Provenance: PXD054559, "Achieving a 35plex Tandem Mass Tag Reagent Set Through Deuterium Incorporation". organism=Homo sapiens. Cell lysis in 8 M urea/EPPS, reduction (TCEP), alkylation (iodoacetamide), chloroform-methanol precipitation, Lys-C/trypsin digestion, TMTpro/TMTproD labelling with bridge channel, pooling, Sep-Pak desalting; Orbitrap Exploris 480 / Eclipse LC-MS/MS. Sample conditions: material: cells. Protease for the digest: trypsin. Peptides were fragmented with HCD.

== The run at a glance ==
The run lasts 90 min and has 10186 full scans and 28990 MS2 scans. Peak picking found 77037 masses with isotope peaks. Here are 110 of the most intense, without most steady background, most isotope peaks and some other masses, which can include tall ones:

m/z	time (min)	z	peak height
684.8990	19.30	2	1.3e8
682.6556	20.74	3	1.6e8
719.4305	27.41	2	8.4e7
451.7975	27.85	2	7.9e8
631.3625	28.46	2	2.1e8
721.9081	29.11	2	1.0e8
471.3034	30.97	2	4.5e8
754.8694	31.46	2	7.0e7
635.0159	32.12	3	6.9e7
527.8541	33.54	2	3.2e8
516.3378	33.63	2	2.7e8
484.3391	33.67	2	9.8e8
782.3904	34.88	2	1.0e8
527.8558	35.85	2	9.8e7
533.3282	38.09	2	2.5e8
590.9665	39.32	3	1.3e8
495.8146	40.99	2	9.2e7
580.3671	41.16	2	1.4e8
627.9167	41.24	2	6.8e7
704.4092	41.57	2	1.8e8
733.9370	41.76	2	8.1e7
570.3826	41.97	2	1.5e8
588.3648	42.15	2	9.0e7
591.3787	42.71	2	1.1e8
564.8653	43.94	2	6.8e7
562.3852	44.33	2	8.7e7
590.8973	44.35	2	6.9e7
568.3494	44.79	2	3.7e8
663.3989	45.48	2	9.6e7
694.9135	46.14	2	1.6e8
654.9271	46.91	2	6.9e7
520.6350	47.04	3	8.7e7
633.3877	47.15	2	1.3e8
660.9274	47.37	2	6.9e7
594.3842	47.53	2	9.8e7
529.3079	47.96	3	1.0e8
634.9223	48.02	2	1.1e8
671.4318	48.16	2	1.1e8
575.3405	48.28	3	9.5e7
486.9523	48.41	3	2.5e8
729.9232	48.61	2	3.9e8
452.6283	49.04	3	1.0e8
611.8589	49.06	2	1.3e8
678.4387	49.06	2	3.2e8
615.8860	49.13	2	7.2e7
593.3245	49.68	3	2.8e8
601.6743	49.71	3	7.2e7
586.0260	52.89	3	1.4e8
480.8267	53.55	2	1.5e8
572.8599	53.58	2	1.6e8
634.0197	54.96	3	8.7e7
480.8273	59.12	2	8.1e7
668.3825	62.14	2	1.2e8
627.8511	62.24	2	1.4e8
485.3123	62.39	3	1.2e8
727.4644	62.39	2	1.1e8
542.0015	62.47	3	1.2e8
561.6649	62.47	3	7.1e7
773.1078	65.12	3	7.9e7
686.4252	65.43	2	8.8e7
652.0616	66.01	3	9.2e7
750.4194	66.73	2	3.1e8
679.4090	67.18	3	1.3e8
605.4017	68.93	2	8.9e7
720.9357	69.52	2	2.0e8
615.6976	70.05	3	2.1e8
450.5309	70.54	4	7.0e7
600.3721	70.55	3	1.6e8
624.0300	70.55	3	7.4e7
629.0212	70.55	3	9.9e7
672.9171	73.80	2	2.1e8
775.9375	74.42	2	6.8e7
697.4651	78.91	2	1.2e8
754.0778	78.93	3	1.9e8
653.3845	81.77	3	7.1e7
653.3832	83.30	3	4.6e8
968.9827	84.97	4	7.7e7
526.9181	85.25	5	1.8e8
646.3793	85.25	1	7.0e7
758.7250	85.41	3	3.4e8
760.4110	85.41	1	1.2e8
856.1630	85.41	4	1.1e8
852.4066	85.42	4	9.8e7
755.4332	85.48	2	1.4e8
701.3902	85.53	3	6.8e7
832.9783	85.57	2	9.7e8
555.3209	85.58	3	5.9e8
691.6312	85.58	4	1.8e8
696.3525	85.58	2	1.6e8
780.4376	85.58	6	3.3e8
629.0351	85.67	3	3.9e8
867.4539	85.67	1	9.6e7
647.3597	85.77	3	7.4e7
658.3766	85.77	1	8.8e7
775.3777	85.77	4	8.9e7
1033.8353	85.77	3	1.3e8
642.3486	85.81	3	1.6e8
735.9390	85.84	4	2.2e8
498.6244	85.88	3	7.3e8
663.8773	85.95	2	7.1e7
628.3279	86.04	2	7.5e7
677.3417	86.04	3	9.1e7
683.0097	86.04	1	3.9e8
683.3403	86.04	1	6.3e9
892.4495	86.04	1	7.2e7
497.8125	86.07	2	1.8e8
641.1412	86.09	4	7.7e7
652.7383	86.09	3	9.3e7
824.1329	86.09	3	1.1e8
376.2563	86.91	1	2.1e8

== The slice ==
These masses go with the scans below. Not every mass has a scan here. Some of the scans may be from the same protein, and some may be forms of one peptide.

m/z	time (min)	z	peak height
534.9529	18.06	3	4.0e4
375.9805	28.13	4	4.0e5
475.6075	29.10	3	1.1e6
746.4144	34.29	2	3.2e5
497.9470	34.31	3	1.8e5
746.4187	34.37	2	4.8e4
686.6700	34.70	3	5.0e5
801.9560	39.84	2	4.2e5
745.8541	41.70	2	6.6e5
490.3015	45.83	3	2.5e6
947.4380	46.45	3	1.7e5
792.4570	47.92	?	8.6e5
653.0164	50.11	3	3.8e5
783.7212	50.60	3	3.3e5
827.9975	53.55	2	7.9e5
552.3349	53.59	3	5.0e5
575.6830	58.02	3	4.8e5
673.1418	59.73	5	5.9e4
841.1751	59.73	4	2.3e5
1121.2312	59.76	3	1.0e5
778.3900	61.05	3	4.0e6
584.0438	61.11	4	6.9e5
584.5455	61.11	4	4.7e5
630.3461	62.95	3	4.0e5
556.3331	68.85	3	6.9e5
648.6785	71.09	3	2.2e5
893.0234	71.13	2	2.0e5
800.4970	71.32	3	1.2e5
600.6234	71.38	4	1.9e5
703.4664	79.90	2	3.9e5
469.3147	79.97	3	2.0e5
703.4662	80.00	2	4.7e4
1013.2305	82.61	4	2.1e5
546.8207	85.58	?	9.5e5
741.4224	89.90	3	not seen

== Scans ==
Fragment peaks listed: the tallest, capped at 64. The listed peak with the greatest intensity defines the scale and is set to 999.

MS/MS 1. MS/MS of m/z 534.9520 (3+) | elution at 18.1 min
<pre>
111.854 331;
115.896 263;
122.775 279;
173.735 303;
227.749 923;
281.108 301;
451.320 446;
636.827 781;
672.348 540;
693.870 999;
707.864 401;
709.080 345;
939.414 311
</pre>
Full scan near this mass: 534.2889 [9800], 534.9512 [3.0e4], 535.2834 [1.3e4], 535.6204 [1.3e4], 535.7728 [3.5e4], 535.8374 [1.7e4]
Rank 1: unassigned

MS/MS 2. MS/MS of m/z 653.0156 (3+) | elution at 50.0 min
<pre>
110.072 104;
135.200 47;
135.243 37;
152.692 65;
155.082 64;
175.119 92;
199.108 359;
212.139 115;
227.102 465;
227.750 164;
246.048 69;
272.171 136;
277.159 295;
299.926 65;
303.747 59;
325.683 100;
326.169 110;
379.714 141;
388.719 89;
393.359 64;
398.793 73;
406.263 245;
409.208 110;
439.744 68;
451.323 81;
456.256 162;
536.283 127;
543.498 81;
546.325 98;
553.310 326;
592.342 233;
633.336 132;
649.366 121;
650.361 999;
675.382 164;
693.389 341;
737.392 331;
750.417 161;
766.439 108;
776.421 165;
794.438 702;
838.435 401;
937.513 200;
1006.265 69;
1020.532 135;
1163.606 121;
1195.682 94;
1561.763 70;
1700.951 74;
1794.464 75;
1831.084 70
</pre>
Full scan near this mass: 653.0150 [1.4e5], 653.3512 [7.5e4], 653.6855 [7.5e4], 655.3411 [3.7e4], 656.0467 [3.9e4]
Rank 1: (+304.21)-TWTTPEVTSPPPSPR
Estimated confidence: 0.99
Protein: Rab9 effector protein with kelch motifs (RABEPK, Q7Z6M1)
Annotated peaks: 650.361 is y6 | 794.438 is b4 | 227.102 is internal-PE | 838.435 is y8 | 199.108 is internal-TP | 693.389 is b3 | 737.392 is y7 | 553.310 is y5 | 277.159 is y5 2+ | 406.263 is b1 | 592.342 is b2 | 937.513 is y9 | 776.421 is b4-H2O | 675.382 is b3-H2O | 456.256 is y4 | 272.171 is y2 | 1020.532 is b6 | 633.336 is y6-NH3 | 536.283 is y5-NH3 | 1163.606 is y11 | 326.169 is internal-PEV | 766.439 is a4 | 325.683 is y6 2+ | 175.119 is y1

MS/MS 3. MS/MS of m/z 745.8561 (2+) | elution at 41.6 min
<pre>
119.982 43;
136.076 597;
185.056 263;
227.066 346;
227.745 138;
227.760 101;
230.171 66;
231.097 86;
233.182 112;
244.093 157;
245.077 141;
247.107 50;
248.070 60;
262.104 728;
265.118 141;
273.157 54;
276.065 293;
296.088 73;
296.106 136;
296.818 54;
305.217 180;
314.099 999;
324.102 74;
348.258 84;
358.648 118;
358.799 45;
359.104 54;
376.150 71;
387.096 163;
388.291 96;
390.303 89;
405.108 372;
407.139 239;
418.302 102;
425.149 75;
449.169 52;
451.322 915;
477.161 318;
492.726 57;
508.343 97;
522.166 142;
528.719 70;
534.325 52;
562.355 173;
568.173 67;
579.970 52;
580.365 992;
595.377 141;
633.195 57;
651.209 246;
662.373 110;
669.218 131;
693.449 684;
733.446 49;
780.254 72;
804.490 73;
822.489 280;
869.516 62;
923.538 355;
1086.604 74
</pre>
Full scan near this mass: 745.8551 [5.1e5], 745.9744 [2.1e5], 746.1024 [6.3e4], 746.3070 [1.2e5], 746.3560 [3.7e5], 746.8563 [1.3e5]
Rank 1: (+42.01)-SDC(+57.02)YTELEK(+304.21)
Estimated confidence: 0.99
Protein: Protein S100-A16 (S100A16, Q96FQ6)
Annotated peaks: 580.365 is y2 | 451.322 is y1 | 693.449 is y3 | 136.076 is imm Y | 405.108 is b3 | 923.538 is y5 | 227.066 is b2-H2O | 276.065 is internal-DC(+57.02) | 822.489 is y4 | 651.209 is b5-H2O | 407.139 is internal-C(+57.02)YT-H2O | 305.217 is whole tag | 562.355 is y2-H2O | 387.096 is b3-H2O | 245.077 is b2 | 265.118 is internal-YT | 296.106 is internal-C(+57.02)Y-CO | 669.218 is b5 | 231.097 is internal-TE | 425.149 is internal-C(+57.02)YT | 324.102 is internal-C(+57.02)Y | 1086.604 is y6 | 804.490 is y4-H2O | 780.254 is b6-H2O | 568.173 is b4 | 248.070 is internal-DC(+57.02)-CO | 247.107 is internal-YT-H2O

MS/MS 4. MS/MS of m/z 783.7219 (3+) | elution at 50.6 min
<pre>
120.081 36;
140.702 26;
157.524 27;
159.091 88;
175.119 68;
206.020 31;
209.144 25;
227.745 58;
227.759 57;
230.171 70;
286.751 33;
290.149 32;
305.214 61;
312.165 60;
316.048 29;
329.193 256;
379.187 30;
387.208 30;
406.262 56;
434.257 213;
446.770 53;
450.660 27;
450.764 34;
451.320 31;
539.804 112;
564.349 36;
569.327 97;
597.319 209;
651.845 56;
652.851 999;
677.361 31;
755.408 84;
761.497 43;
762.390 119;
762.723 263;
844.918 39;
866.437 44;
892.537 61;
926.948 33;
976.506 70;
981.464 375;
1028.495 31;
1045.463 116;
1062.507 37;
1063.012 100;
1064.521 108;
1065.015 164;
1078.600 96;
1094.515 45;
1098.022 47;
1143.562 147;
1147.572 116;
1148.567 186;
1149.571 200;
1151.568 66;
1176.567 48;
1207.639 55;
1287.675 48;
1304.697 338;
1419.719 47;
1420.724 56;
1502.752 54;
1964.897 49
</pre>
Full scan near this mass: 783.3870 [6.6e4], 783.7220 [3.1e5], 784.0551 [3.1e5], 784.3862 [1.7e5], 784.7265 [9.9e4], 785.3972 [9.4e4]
Rank 1: (+304.21)-EYWM(+15.99)DPEGEMK(+304.21)PGR
Estimated confidence: 0.99
Protein: Activated RNA polymerase II transcriptional coactivator p15 (SUB1, P53999)
Annotated peaks: 652.851 is y9 2+ | 981.464 is b5-CH4SO | 1304.697 is y9 | 762.723 is precursor-CH4SO 3+ M+1 | 329.193 is y3 | 434.257 is b1 | 597.319 is b2 | 762.390 is precursor-CH4SO 3+ | 1045.463 is b5 | 539.804 is y7 2+ | 569.327 is a2 | 1078.600 is y7 | 159.091 is imm W | 755.408 is a3 | 976.506 is internal-PEGEMK(+304.21) | 175.119 is y1 | 892.537 is y5 | 305.214 is whole tag | 312.165 is y3-NH3 | 406.262 is a1 | 1420.724 is y10 M+1 | 1207.639 is y8 | 1502.752 is y11-CH4SO | 446.770 is y5 2+ | 1287.675 is y9-NH3 | 1419.719 is y10 | 866.437 is b4-CH4SO | 761.497 is y4 | 564.349 is internal-MK(+304.21)

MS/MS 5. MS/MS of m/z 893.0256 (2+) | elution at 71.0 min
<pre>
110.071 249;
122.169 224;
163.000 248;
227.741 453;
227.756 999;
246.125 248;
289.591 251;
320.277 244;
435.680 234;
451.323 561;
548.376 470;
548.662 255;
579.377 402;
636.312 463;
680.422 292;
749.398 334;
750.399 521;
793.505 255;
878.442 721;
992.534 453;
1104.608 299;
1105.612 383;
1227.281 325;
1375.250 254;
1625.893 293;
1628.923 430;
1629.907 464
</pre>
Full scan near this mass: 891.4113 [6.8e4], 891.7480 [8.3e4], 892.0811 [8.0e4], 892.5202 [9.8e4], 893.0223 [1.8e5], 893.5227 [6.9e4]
Rank 1: (+304.21)-DSEIELLTAGK(+304.21) at M+1
Estimated confidence: 0.90
Protein: Midasin (MDN1, Q9NU22)
Annotated peaks: 878.442 is b5 | 451.323 is y1 | 750.399 is b4 M+1 | 636.312 is b3 | 579.377 is y3 | 1105.612 is b7 M+1 | 749.398 is b4 | 1104.608 is b7 | 680.422 is y4 | 793.505 is y5

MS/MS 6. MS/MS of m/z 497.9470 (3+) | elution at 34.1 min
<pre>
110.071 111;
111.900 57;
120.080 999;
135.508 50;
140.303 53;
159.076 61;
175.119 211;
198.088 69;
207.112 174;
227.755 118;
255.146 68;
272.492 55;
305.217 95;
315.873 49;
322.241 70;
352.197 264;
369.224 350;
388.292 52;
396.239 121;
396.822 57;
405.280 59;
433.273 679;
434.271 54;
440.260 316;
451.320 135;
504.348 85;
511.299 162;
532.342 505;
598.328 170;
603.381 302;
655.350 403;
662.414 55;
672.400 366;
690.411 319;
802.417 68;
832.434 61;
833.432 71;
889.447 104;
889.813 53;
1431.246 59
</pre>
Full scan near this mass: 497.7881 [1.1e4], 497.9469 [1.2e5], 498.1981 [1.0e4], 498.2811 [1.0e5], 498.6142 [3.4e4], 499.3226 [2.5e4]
Rank 1: (+304.21)-QVASFGSAAPPR
Estimated confidence: 0.99
Protein: Protein mono-ADP-ribosyltransferase PARP4 (PARP4, Q9UKK3)
Annotated peaks: 120.080 is imm F | 433.273 is b1 | 532.342 is b2 | 655.350 is y7 | 672.400 is b4-H2O | 369.224 is y3 | 690.411 is b4 | 440.260 is y4 | 603.381 is b3 | 352.197 is y3-NH3 | 175.119 is y1 | 598.328 is y6 | 511.299 is y5 | 889.447 is y9 | 504.348 is a2 | 255.146 is y2-NH3 | 802.417 is y8 | 159.076 is internal-AS | 405.280 is a1 | 662.414 is a4

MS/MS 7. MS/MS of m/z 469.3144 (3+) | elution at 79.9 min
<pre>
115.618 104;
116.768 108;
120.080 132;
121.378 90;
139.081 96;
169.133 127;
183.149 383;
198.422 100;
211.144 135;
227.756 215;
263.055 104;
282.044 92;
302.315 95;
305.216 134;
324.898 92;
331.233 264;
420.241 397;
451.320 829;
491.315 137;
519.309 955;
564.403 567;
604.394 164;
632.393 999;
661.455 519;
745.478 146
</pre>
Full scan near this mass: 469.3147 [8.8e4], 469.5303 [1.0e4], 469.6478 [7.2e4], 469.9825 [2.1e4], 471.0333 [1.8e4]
Rank 1: (+304.21)-DVLLPLK(+304.21)
Estimated confidence: 0.99
Protein: Ubiquitin-conjugating enzyme E2 J1 (UBE2J1, Q9Y385)
Annotated peaks: 632.393 is b3 | 519.309 is b2 | 451.320 is y1 | 564.403 is y2 | 661.455 is y3 | 420.241 is b1 | 183.149 is internal-LP-CO | 331.233 is y3 2+ | 604.394 is a3 | 745.478 is b4 | 491.315 is a2 | 211.144 is internal-LP | 305.216 is whole tag

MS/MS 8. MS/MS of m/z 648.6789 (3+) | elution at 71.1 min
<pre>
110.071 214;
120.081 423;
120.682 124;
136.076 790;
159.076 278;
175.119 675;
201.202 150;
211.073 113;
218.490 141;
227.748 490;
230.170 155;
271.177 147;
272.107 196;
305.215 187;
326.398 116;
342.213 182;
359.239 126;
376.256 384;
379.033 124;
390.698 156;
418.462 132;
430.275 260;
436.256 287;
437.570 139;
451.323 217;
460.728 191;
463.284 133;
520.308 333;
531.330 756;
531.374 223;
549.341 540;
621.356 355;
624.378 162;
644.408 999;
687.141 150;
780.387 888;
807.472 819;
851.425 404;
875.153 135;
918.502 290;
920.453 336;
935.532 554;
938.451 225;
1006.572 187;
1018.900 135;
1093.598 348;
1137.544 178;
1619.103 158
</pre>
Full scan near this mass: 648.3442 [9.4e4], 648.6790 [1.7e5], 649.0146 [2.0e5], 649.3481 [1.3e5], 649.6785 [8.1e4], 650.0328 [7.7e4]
Rank 1: (+304.21)-ASGEMASAQYITAALR
Estimated confidence: 0.99
Protein: Ubiquitin carboxyl-terminal hydrolase 14 (USP14, P54578)
Annotated peaks: 644.408 is y6 | 780.387 is b5 | 807.472 is y7 | 136.076 is imm Y | 531.330 is y5 | 175.119 is y1 | 935.532 is y8 | 851.425 is b6 | 376.256 is b1 | 1093.598 is y10 | 920.453 is b7-H2O | 520.308 is b3 | 918.502 is y8-NH3 | 159.076 is internal-AS | 430.275 is y4 | 938.451 is b7 | 305.215 is whole tag | 1006.572 is y9 | 342.213 is y3-NH3 | 1137.544 is b9 | 271.177 is y2-NH3 | 463.284 is b2 | 359.239 is y3

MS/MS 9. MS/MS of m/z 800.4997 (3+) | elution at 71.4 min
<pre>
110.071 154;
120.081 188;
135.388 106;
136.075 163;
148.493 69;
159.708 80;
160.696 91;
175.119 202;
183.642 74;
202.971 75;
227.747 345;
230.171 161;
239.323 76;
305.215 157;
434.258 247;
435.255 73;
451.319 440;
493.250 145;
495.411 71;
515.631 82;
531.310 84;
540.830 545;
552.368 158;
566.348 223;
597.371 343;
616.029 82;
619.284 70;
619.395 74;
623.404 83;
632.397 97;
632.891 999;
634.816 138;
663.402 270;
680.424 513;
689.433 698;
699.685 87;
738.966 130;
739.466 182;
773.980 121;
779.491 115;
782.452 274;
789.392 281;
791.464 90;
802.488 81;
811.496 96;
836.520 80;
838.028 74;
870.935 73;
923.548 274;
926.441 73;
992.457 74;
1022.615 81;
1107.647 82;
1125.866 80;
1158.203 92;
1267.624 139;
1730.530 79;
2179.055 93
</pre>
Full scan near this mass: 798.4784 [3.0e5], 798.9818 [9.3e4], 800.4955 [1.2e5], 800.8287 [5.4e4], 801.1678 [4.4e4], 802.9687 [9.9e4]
Rank 1: (+304.21)-K(+304.21)VEDLALVSGVGATK(+304.21)
Estimated confidence: 0.90
Protein: Endonuclease/exonuclease/phosphatase family domain-containing protein 1 (EEPD1, Q7L9B9)
Annotated peaks: 632.891 is b6 2+ | 689.433 is b7 2+ | 540.830 is b4 2+ | 680.424 is y4 | 451.319 is y1 | 597.371 is b5 2+ | 923.548 is y7 | 782.452 is y13 2+ | 663.402 is y4-NH3 | 739.466 is b8 2+ M+1 | 552.368 is y2 | 305.215 is whole tag | 738.966 is b8 2+ | 779.491 is y5 | 623.404 is y3 | 1022.615 is y8 | 836.520 is y6

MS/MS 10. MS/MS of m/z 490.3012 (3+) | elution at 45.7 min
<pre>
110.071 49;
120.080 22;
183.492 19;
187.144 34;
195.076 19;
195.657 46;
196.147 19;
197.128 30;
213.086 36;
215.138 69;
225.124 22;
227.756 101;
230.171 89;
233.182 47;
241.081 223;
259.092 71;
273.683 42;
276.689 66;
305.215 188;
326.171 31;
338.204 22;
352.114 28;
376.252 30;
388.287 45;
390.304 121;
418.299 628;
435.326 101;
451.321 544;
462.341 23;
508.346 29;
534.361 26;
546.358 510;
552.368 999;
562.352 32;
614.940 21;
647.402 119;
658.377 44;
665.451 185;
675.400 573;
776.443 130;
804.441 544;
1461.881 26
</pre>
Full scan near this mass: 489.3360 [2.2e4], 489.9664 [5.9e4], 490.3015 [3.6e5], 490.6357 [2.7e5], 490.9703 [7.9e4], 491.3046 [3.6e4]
Rank 1: (+304.21)-LQEEITK(+304.21)
Estimated confidence: 0.75
Close rivals: (+304.21)-IQEEITK(+304.21) (0.25)
I/L variants: identical fragment masses.
Protein: Ubiquitin carboxyl-terminal hydrolase 14 (USP14, P54578) (or a close relative)
Annotated peaks for the leading candidate: 552.368 is y2 | 418.299 is b1 | 675.400 is b3 | 804.441 is b4 | 451.321 is y1 | 546.358 is b2 | 241.081 is internal-EE-H2O | 305.215 is whole tag | 665.451 is y3 | 776.443 is a4 | 390.304 is a1 | 647.402 is a3 | 259.092 is internal-EE | 215.138 is internal-IT | 276.689 is y2 2+ | 658.377 is b3-NH3 | 187.144 is internal-IT-CO | 197.128 is internal-IT-H2O | 534.361 is y2-H2O

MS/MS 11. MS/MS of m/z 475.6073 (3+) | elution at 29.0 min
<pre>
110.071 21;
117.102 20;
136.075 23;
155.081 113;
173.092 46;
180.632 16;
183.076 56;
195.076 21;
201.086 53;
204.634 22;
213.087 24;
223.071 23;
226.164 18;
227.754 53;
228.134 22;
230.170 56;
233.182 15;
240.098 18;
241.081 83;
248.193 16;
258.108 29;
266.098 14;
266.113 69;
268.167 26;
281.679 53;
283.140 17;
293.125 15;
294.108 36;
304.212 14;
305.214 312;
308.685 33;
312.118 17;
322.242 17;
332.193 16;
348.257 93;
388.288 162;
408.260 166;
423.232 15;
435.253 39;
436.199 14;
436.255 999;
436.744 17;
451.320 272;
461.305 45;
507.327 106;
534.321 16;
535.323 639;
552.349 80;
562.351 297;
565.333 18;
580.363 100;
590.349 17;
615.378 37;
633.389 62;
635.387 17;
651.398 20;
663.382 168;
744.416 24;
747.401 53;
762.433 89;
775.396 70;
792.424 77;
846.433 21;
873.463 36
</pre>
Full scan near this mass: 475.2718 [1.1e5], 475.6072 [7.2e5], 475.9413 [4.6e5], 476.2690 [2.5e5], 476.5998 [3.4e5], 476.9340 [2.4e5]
Rank 1: (+304.21)-MVQEAE(-18.01)K(+304.21)
Estimated confidence: 0.75
Protein: Heat shock cognate 71 kDa protein (HSPA8, P11142) (or a close relative), if the peptide is right
Annotated peaks: 436.255 is b1 | 535.323 is b2 | 305.214 is whole tag | 562.351 is y2 | 451.320 is y1 | 663.382 is b3 | 408.260 is a1 | 155.081 is internal-AE(-18.01)-CO | 507.327 is a2 | 762.433 is y4 | 792.424 is b4 | 775.396 is b4-NH3 | 633.389 is y3 | 183.076 is internal-AE(-18.01) | 201.086 is internal-EA | 281.679 is y2 2+ | 173.092 is internal-EA-CO | 615.378 is y3-H2O | 294.108 is internal-EAE(-18.01)-H2O | 873.463 is y5-NH3 | 308.685 is y3-NH3 2+ | 258.108 is internal-QE | 744.416 is y4-H2O | 228.134 is internal-VQ | 846.433 is b5-NH3 | 240.098 is internal-QE-H2O | 226.164 is y1 2+ | 312.118 is internal-EAE(-18.01) | 635.387 is a3 | 436.744 is y5-H2O 2+

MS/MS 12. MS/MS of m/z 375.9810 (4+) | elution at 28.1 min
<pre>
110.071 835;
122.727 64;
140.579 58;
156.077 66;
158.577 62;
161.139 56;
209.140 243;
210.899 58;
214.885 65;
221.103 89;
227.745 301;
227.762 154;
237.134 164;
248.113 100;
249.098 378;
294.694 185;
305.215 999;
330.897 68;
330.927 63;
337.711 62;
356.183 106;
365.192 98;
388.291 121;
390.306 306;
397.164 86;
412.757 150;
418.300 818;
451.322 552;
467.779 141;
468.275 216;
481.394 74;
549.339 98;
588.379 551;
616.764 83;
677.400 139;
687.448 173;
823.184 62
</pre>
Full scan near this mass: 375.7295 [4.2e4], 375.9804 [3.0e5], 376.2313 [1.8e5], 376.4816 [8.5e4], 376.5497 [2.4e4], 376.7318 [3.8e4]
Rank 1: (+304.21)-LMQHVHK(+304.21)
Estimated confidence: 0.99
Protein: Midasin (MDN1, Q9NU22)
Annotated peaks: 305.215 is whole tag | 110.071 is imm H | 418.300 is b1 | 451.322 is y1 | 588.379 is y2 | 390.306 is a1 | 209.140 is internal-HV-CO | 468.275 is y5-NH3 2+ | 294.694 is y2 2+ | 687.448 is y3 | 237.134 is internal-HV | 412.757 is y4 2+ | 677.400 is b3 | 365.192 is internal-QHV | 549.339 is b2 | 397.164 is internal-MQH

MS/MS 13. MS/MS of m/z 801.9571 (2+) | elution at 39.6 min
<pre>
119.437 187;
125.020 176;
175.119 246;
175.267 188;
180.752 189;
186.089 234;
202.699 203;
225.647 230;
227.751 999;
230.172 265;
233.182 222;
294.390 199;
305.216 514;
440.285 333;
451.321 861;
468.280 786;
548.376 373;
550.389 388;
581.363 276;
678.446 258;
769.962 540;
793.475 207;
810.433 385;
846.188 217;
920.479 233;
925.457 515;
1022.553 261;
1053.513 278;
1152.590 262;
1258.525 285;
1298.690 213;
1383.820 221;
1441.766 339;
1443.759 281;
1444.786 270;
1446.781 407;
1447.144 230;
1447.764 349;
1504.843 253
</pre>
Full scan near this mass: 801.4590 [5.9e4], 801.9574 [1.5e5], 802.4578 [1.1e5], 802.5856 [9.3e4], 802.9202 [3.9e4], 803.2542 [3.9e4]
Rank 1: (+304.21)-YLNDDQVK(+304.21)
Estimated confidence: 0.99
Protein: Splicing factor U2AF 65 kDa subunit (U2AF2, P26368)
Annotated peaks: 451.321 is y1 | 468.280 is b1 | 925.457 is b5 | 305.216 is whole tag | 550.389 is y2 | 810.433 is b4 | 440.285 is a1 | 1053.513 is b6 | 581.363 is b2 | 1152.590 is b7 | 1022.553 is y6 | 678.446 is y3 | 793.475 is y4

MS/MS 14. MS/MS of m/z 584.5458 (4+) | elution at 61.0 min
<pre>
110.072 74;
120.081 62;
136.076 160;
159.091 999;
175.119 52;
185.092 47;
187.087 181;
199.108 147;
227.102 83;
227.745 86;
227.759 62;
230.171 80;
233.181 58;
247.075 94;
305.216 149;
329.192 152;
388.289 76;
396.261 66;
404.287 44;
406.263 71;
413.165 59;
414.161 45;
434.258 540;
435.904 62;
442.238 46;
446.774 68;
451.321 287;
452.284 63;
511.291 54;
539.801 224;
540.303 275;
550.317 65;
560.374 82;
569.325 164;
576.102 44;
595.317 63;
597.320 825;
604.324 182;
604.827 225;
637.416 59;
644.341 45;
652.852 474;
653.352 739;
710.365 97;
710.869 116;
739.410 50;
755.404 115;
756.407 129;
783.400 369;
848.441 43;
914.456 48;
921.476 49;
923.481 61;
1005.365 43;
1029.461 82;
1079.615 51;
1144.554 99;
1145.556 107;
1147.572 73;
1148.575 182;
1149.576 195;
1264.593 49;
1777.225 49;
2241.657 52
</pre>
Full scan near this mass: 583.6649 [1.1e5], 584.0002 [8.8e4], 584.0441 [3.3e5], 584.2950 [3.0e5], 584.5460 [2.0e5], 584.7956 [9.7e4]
Rank 1: (+304.21)-EYWMDPEGEMK(+304.21)PGR at M+2
Estimated confidence: 0.99
Protein: Activated RNA polymerase II transcriptional coactivator p15 (SUB1, P53999)
Annotated peaks: 159.091 is imm W | 597.320 is b2 | 653.352 is y9 2+ M+1 | 434.258 is b1 | 652.852 is y9 2+ | 783.400 is b3 | 540.303 is y7 2+ M+1 | 604.827 is y8 2+ M+1 | 539.801 is y7 2+ | 604.324 is y8 2+ | 569.325 is a2 | 136.076 is imm Y | 329.192 is y3 | 305.216 is whole tag | 199.108 is internal-PE-CO | 756.407 is a3 M+1 | 710.869 is y10 2+ M+1 | 755.404 is a3 | 710.365 is y10 2+ | 247.075 is internal-MD | 227.102 is internal-PE | 1029.461 is b5 | 406.263 is a1 | 446.774 is y5 2+ | 595.317 is y8-H2O 2+ | 413.165 is internal-PEGE | 511.291 is y6 2+ | 175.119 is y1 | 644.341 is y9-NH3 2+

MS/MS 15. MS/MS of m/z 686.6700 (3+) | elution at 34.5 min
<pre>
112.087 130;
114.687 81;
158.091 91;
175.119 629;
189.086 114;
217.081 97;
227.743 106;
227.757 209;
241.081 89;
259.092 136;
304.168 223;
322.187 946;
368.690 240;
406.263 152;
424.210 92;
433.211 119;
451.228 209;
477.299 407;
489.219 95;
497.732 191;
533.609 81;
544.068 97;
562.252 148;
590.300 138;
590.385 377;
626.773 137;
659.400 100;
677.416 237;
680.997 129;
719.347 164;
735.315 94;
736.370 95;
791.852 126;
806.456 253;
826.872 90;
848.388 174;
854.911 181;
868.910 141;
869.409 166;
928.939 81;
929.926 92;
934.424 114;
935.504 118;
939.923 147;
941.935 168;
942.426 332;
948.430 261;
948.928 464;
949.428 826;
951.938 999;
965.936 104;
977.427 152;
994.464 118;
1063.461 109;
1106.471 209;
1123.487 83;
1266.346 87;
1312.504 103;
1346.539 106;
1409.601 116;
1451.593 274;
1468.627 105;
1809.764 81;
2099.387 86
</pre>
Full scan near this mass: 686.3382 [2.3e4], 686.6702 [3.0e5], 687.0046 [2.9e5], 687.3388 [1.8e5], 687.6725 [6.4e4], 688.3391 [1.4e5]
Rank 1: (+304.21)-TALSEEEEEEREFR
Estimated confidence: 0.99
Protein: Midasin (MDN1, Q9NU22)
Annotated peaks: 322.187 is y2 | 175.119 is y1 | 477.299 is b2 | 590.385 is b3 | 1451.593 is y11-NH3 | 806.456 is b5 | 368.690 is y5 2+ | 677.416 is b4 | 304.168 is y4 2+ | 451.228 is y3 | 1106.471 is y8-NH3 | 497.732 is y7 2+ | 848.388 is y6-NH3 | 869.409 is b12 2+ M+1 | 719.347 is y5-NH3 | 406.263 is b1 | 977.427 is y7-NH3 | 562.252 is y8 2+ | 868.910 is b12 2+ | 590.300 is y4-NH3 | 626.773 is y9 2+ | 259.092 is internal-EE | 112.087 is imm R-NH3 | 680.997 is precursor-NH3 3+ | 433.211 is y6 2+ | 935.504 is b6 | 994.464 is y7 | 189.086 is internal-SE-CO | 1468.627 is y11 | 659.400 is b4-H2O | 217.081 is internal-SE | 736.370 is y5 | 489.219 is y7-NH3 2+ | 424.210 is y6-H2O 2+ | 158.091 is y1-NH3 | 826.872 is y13 2+ | 241.081 is internal-EE-H2O | 1123.487 is y8

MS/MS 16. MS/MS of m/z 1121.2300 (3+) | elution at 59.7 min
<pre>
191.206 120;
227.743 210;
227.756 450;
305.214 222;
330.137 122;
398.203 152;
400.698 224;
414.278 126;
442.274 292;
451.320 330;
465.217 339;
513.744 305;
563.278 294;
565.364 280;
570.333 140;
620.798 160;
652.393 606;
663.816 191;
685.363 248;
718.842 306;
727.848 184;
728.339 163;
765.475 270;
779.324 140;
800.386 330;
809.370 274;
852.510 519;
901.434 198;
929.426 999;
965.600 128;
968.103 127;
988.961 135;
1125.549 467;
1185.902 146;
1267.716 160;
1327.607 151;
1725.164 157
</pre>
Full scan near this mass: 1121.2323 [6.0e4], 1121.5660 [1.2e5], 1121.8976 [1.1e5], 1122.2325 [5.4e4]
Rank 1: (+304.21)-HQDDEPVNSQYFQTTSTNLSLSNK(+304.21)
Estimated confidence: 0.99
Protein: RPA-related protein RADX (RADX, Q6NSI4)
Annotated peaks: 929.426 is b5 | 652.393 is y3 | 852.510 is y5 | 1125.549 is b7 | 465.217 is b5 2+ | 451.320 is y1 | 800.386 is b4 | 718.842 is b10-H2O 2+ | 513.744 is b6 2+ | 563.278 is b7 2+ | 442.274 is b1 | 565.364 is y2 | 809.370 is b11 2+ | 765.475 is y4 | 685.363 is b3 | 400.698 is b4 2+ | 305.214 is whole tag | 901.434 is a5 | 663.816 is b9 2+ | 727.848 is b10 2+ | 1267.716 is y9 | 398.203 is internal-PVNS | 570.333 is b2 | 988.961 is b14-NH3 2+ | 965.600 is y6 | 414.278 is a1

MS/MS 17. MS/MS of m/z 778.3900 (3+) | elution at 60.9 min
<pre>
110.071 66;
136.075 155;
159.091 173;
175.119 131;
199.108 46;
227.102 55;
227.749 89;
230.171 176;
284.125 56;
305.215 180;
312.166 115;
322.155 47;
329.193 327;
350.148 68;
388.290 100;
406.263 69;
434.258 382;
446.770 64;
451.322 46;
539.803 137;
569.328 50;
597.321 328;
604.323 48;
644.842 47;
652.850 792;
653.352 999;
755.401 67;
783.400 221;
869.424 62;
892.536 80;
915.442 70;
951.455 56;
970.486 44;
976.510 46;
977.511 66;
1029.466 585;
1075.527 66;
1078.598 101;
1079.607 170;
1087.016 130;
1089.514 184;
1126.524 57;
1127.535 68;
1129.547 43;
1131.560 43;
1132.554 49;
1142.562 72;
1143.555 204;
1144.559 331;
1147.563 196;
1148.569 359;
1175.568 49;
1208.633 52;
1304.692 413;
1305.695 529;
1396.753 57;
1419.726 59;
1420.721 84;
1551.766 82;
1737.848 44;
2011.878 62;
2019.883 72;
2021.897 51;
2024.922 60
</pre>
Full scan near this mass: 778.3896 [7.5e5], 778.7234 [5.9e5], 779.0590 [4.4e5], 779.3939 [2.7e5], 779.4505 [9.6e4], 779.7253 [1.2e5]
Against scan 4, this peptide measures about 16.00 Da lighter. The peaks in common include that scan's y3, y5, y5 2+, y7, y7 2+, y9, y9 2+ and y10. Shifted by that mass: scan 4's b5 to 1029.466.
Rank 1: (+304.21)-EYWMDPEGEMK(+304.21)PGR
Estimated confidence: 0.99
Protein: Activated RNA polymerase II transcriptional coactivator p15 (SUB1, P53999)
Annotated peaks: 653.352 is y9 2+ M+1 | 652.850 is y9 2+ | 1029.466 is b5 | 1305.695 is y9 M+1 | 1304.692 is y9 | 434.258 is b1 | 597.321 is b2 | 329.193 is y3 | 783.400 is b3 | 305.215 is whole tag | 159.091 is imm W | 136.075 is imm Y | 539.803 is y7 2+ | 175.119 is y1 | 312.166 is y3-NH3 | 1078.598 is y7 | 1420.721 is y10 M+1 | 892.536 is y5 | 406.263 is a1 | 350.148 is internal-YW | 1127.535 is b6 M+1 | 755.401 is a3 | 446.770 is y5 2+ | 1419.726 is y10 | 1126.524 is b6 | 284.125 is internal-PEG | 227.102 is internal-PE | 569.328 is a2 | 604.323 is y8 2+ | 322.155 is internal-YW-CO | 976.510 is internal-PEGEMK(+304.21) | 199.108 is internal-PE-CO

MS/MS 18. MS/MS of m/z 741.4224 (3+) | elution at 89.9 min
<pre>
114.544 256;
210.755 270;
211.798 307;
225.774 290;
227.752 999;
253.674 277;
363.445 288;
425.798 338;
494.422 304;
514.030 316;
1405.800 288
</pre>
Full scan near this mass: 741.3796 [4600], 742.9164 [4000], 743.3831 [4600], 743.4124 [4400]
Rank 1: not identified

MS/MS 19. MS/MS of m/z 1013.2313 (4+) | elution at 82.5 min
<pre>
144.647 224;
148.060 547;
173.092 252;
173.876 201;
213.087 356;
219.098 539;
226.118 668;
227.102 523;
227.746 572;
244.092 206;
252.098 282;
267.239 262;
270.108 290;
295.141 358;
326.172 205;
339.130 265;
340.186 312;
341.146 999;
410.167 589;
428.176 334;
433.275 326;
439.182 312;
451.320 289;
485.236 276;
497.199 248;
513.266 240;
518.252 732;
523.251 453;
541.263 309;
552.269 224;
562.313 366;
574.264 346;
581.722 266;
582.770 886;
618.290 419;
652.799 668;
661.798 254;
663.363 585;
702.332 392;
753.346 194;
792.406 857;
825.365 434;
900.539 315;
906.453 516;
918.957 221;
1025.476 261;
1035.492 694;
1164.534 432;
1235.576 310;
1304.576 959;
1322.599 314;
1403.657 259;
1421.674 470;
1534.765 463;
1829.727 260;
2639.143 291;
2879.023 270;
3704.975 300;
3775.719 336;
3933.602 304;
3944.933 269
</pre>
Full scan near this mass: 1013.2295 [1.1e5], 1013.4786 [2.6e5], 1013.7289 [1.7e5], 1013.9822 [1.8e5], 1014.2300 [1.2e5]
Rank 1: (+304.21)-QETENEEASVIETNSTVPGADSIPDPELSGESLTAE
Estimated confidence: 0.85
Protein: Endoplasmic reticulum junction formation protein lunapark (LNPK, Q9C0E8)
Annotated peaks: 341.146 is internal-PGAD | 792.406 is b4 | 1035.492 is b6 | 226.118 is internal-PGA | 663.363 is b3 | 148.060 is y1 | 219.098 is y2 | 906.453 is b5 | 1421.674 is b10 | 1534.765 is b11 | 1164.534 is b7 | 562.313 is b2 | 428.176 is internal-PGADS | 433.275 is b1 | 1322.599 is b9 | 340.186 is internal-PEL | 439.182 is internal-PDPE | 1235.576 is b8 | 541.263 is internal-PGADSI | 1403.657 is b10-H2O | 552.269 is internal-PDPEL | 244.092 is internal-GAD | 326.172 is internal-IPD

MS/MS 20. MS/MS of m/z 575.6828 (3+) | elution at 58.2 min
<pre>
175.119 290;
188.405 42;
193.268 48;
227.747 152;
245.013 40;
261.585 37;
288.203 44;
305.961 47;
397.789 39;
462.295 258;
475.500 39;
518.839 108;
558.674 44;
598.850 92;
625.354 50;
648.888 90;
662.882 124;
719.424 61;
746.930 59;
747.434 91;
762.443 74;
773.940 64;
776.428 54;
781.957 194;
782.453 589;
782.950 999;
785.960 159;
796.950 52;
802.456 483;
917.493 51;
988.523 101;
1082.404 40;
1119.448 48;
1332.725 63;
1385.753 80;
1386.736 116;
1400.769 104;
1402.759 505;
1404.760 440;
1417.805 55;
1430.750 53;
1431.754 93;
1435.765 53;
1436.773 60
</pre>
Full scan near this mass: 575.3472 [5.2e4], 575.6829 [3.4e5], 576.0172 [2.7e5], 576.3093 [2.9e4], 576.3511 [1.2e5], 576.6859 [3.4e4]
Rank 1: (+304.21)-K(+304.21)ADLC(+57.02)QLIR
Estimated confidence: 0.99
Protein: Protein mono-ADP-ribosyltransferase PARP4 (PARP4, Q9UKK3)
Annotated peaks: 802.456 is y6 | 175.119 is y1 | 462.295 is b3 2+ | 662.882 is b6 2+ | 518.839 is b4 2+ | 988.523 is y8 | 598.850 is b5 2+ | 719.424 is b7 2+ | 917.493 is y7 | 288.203 is y2

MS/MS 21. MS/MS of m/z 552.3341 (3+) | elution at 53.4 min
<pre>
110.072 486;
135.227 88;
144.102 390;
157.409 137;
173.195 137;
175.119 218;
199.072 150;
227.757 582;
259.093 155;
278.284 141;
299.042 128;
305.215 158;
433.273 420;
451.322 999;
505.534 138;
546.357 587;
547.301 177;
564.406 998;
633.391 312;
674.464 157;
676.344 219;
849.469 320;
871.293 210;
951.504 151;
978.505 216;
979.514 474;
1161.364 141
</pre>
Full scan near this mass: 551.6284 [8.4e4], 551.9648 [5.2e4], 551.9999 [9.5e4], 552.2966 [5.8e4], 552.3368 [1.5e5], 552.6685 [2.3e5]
Rank 1: (+304.21)-GAISSEEIIK(+304.21)
Estimated confidence: 0.99
Protein: Mediator of RNA polymerase II transcription subunit 4 (MED4, Q9NPJ6)
Annotated peaks: 451.322 is y1 | 564.406 is y2 | 546.357 is b3 | 433.273 is b2 | 849.469 is b6 | 633.391 is b4 | 978.505 is b7 | 305.215 is whole tag | 259.093 is internal-EE

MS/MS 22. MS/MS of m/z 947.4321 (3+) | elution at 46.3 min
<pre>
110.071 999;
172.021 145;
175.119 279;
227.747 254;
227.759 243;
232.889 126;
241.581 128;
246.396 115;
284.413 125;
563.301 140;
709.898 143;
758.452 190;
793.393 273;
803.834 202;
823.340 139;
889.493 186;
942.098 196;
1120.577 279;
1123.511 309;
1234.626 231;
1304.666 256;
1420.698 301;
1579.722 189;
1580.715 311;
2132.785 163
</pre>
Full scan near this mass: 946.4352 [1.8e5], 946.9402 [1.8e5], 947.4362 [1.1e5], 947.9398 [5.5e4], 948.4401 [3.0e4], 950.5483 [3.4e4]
Rank 1: (+304.21)-EETEENSHC(+57.02)DANTEMQQILTR at M+1
Estimated confidence: 0.90
Protein: Nucleolar GTP-binding protein 2 (GNL2, Q13823)
Annotated peaks: 110.071 is imm H | 1580.715 is y13 M+1 | 1123.511 is b7 | 175.119 is y1 | 793.393 is b4 | 1304.666 is y11 | 803.834 is b11 2+ | 758.452 is y6 | 1579.722 is y13 | 889.493 is y7 | 563.301 is b2

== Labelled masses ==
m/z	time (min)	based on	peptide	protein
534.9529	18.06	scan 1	unassigned	-
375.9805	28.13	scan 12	(+304.21)-LMQHVHK(+304.21)	MDN1
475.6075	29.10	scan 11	(+304.21)-MVQEAE(-18.01)K(+304.21) (uncertain)	HSPA8 (or a close relative), if the peptide is right
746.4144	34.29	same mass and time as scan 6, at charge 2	(+304.21)-QVASFGSAAPPR	PARP4
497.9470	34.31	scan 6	(+304.21)-QVASFGSAAPPR	PARP4
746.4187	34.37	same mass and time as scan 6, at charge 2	(+304.21)-QVASFGSAAPPR	PARP4
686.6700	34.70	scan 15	(+304.21)-TALSEEEEEEREFR	MDN1
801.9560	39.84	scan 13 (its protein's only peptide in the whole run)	(+304.21)-YLNDDQVK(+304.21)	U2AF2 (rests on one peptide)
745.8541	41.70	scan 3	(+42.01)-SDC(+57.02)YTELEK(+304.21)	S100A16
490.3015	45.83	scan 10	(+304.21)-LQEEITK(+304.21) (I or L uncertain)	USP14 (or a close relative)
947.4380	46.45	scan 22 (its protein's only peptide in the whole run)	(+304.21)-EETEENSHC(+57.02)DANTEMQQILTR at M+1	GNL2 (rests on one peptide)
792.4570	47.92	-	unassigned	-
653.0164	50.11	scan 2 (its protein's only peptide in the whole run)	(+304.21)-TWTTPEVTSPPPSPR	RABEPK (rests on one peptide)
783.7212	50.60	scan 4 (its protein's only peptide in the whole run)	(+304.21)-EYWM(+15.99)DPEGEMK(+304.21)PGR	SUB1 (rests on one peptide)
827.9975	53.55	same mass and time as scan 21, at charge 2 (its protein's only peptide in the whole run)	(+304.21)-GAISSEEIIK(+304.21)	MED4 (rests on one peptide)
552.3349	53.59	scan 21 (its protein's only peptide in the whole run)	(+304.21)-GAISSEEIIK(+304.21)	MED4 (rests on one peptide)
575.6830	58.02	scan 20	(+304.21)-K(+304.21)ADLC(+57.02)QLIR	PARP4
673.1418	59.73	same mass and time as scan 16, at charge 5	(+304.21)-HQDDEPVNSQYFQTTSTNLSLSNK(+304.21)	RADX
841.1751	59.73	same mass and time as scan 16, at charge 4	(+304.21)-HQDDEPVNSQYFQTTSTNLSLSNK(+304.21)	RADX
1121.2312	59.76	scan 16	(+304.21)-HQDDEPVNSQYFQTTSTNLSLSNK(+304.21)	RADX
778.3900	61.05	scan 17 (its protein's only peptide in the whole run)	(+304.21)-EYWMDPEGEMK(+304.21)PGR	SUB1 (rests on one peptide)
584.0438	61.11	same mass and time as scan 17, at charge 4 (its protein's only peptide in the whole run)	(+304.21)-EYWMDPEGEMK(+304.21)PGR	SUB1 (rests on one peptide)
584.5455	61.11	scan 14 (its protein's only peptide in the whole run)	(+304.21)-EYWMDPEGEMK(+304.21)PGR at M+2	SUB1 (rests on one peptide)
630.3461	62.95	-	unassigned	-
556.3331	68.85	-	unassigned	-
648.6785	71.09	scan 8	(+304.21)-ASGEMASAQYITAALR	USP14
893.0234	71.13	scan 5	(+304.21)-DSEIELLTAGK(+304.21) at M+1	MDN1
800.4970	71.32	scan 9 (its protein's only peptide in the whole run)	(+304.21)-K(+304.21)VEDLALVSGVGATK(+304.21)	EEPD1 (rests on one peptide)
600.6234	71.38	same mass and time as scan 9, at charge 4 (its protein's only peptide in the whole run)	(+304.21)-K(+304.21)VEDLALVSGVGATK(+304.21)	EEPD1 (rests on one peptide)
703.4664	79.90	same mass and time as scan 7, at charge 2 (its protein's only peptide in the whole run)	(+304.21)-DVLLPLK(+304.21)	UBE2J1 (rests on one peptide)
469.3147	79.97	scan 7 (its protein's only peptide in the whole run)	(+304.21)-DVLLPLK(+304.21)	UBE2J1 (rests on one peptide)
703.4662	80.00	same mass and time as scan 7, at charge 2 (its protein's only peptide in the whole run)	(+304.21)-DVLLPLK(+304.21)	UBE2J1 (rests on one peptide)
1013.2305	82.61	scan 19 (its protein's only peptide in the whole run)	(+304.21)-QETENEEASVIETNSTVPGADSIPDPELSGESLTAE	LNPK (rests on one peptide)
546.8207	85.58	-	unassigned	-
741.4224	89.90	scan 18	unassigned	-

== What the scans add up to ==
- Scans 5, 12 and 15: 3 peptides of Midasin (MDN1, Q9NU22). These scans cover residues 767-773, 1503-1513 and 3562-3575 of its 5596 residues.
- Scans 6 and 20: 2 peptides of Protein mono-ADP-ribosyltransferase PARP4 (PARP4, Q9UKK3). These scans cover residues 346-354 and 1346-1357 of its 1724 residues.
- Scans 8 and 10: 2 peptides of Ubiquitin carboxyl-terminal hydrolase 14 (USP14, P54578). These scans cover residues 142-157 and 294-300 of its 494 residues. 1 of the peptides could also come from a close relative.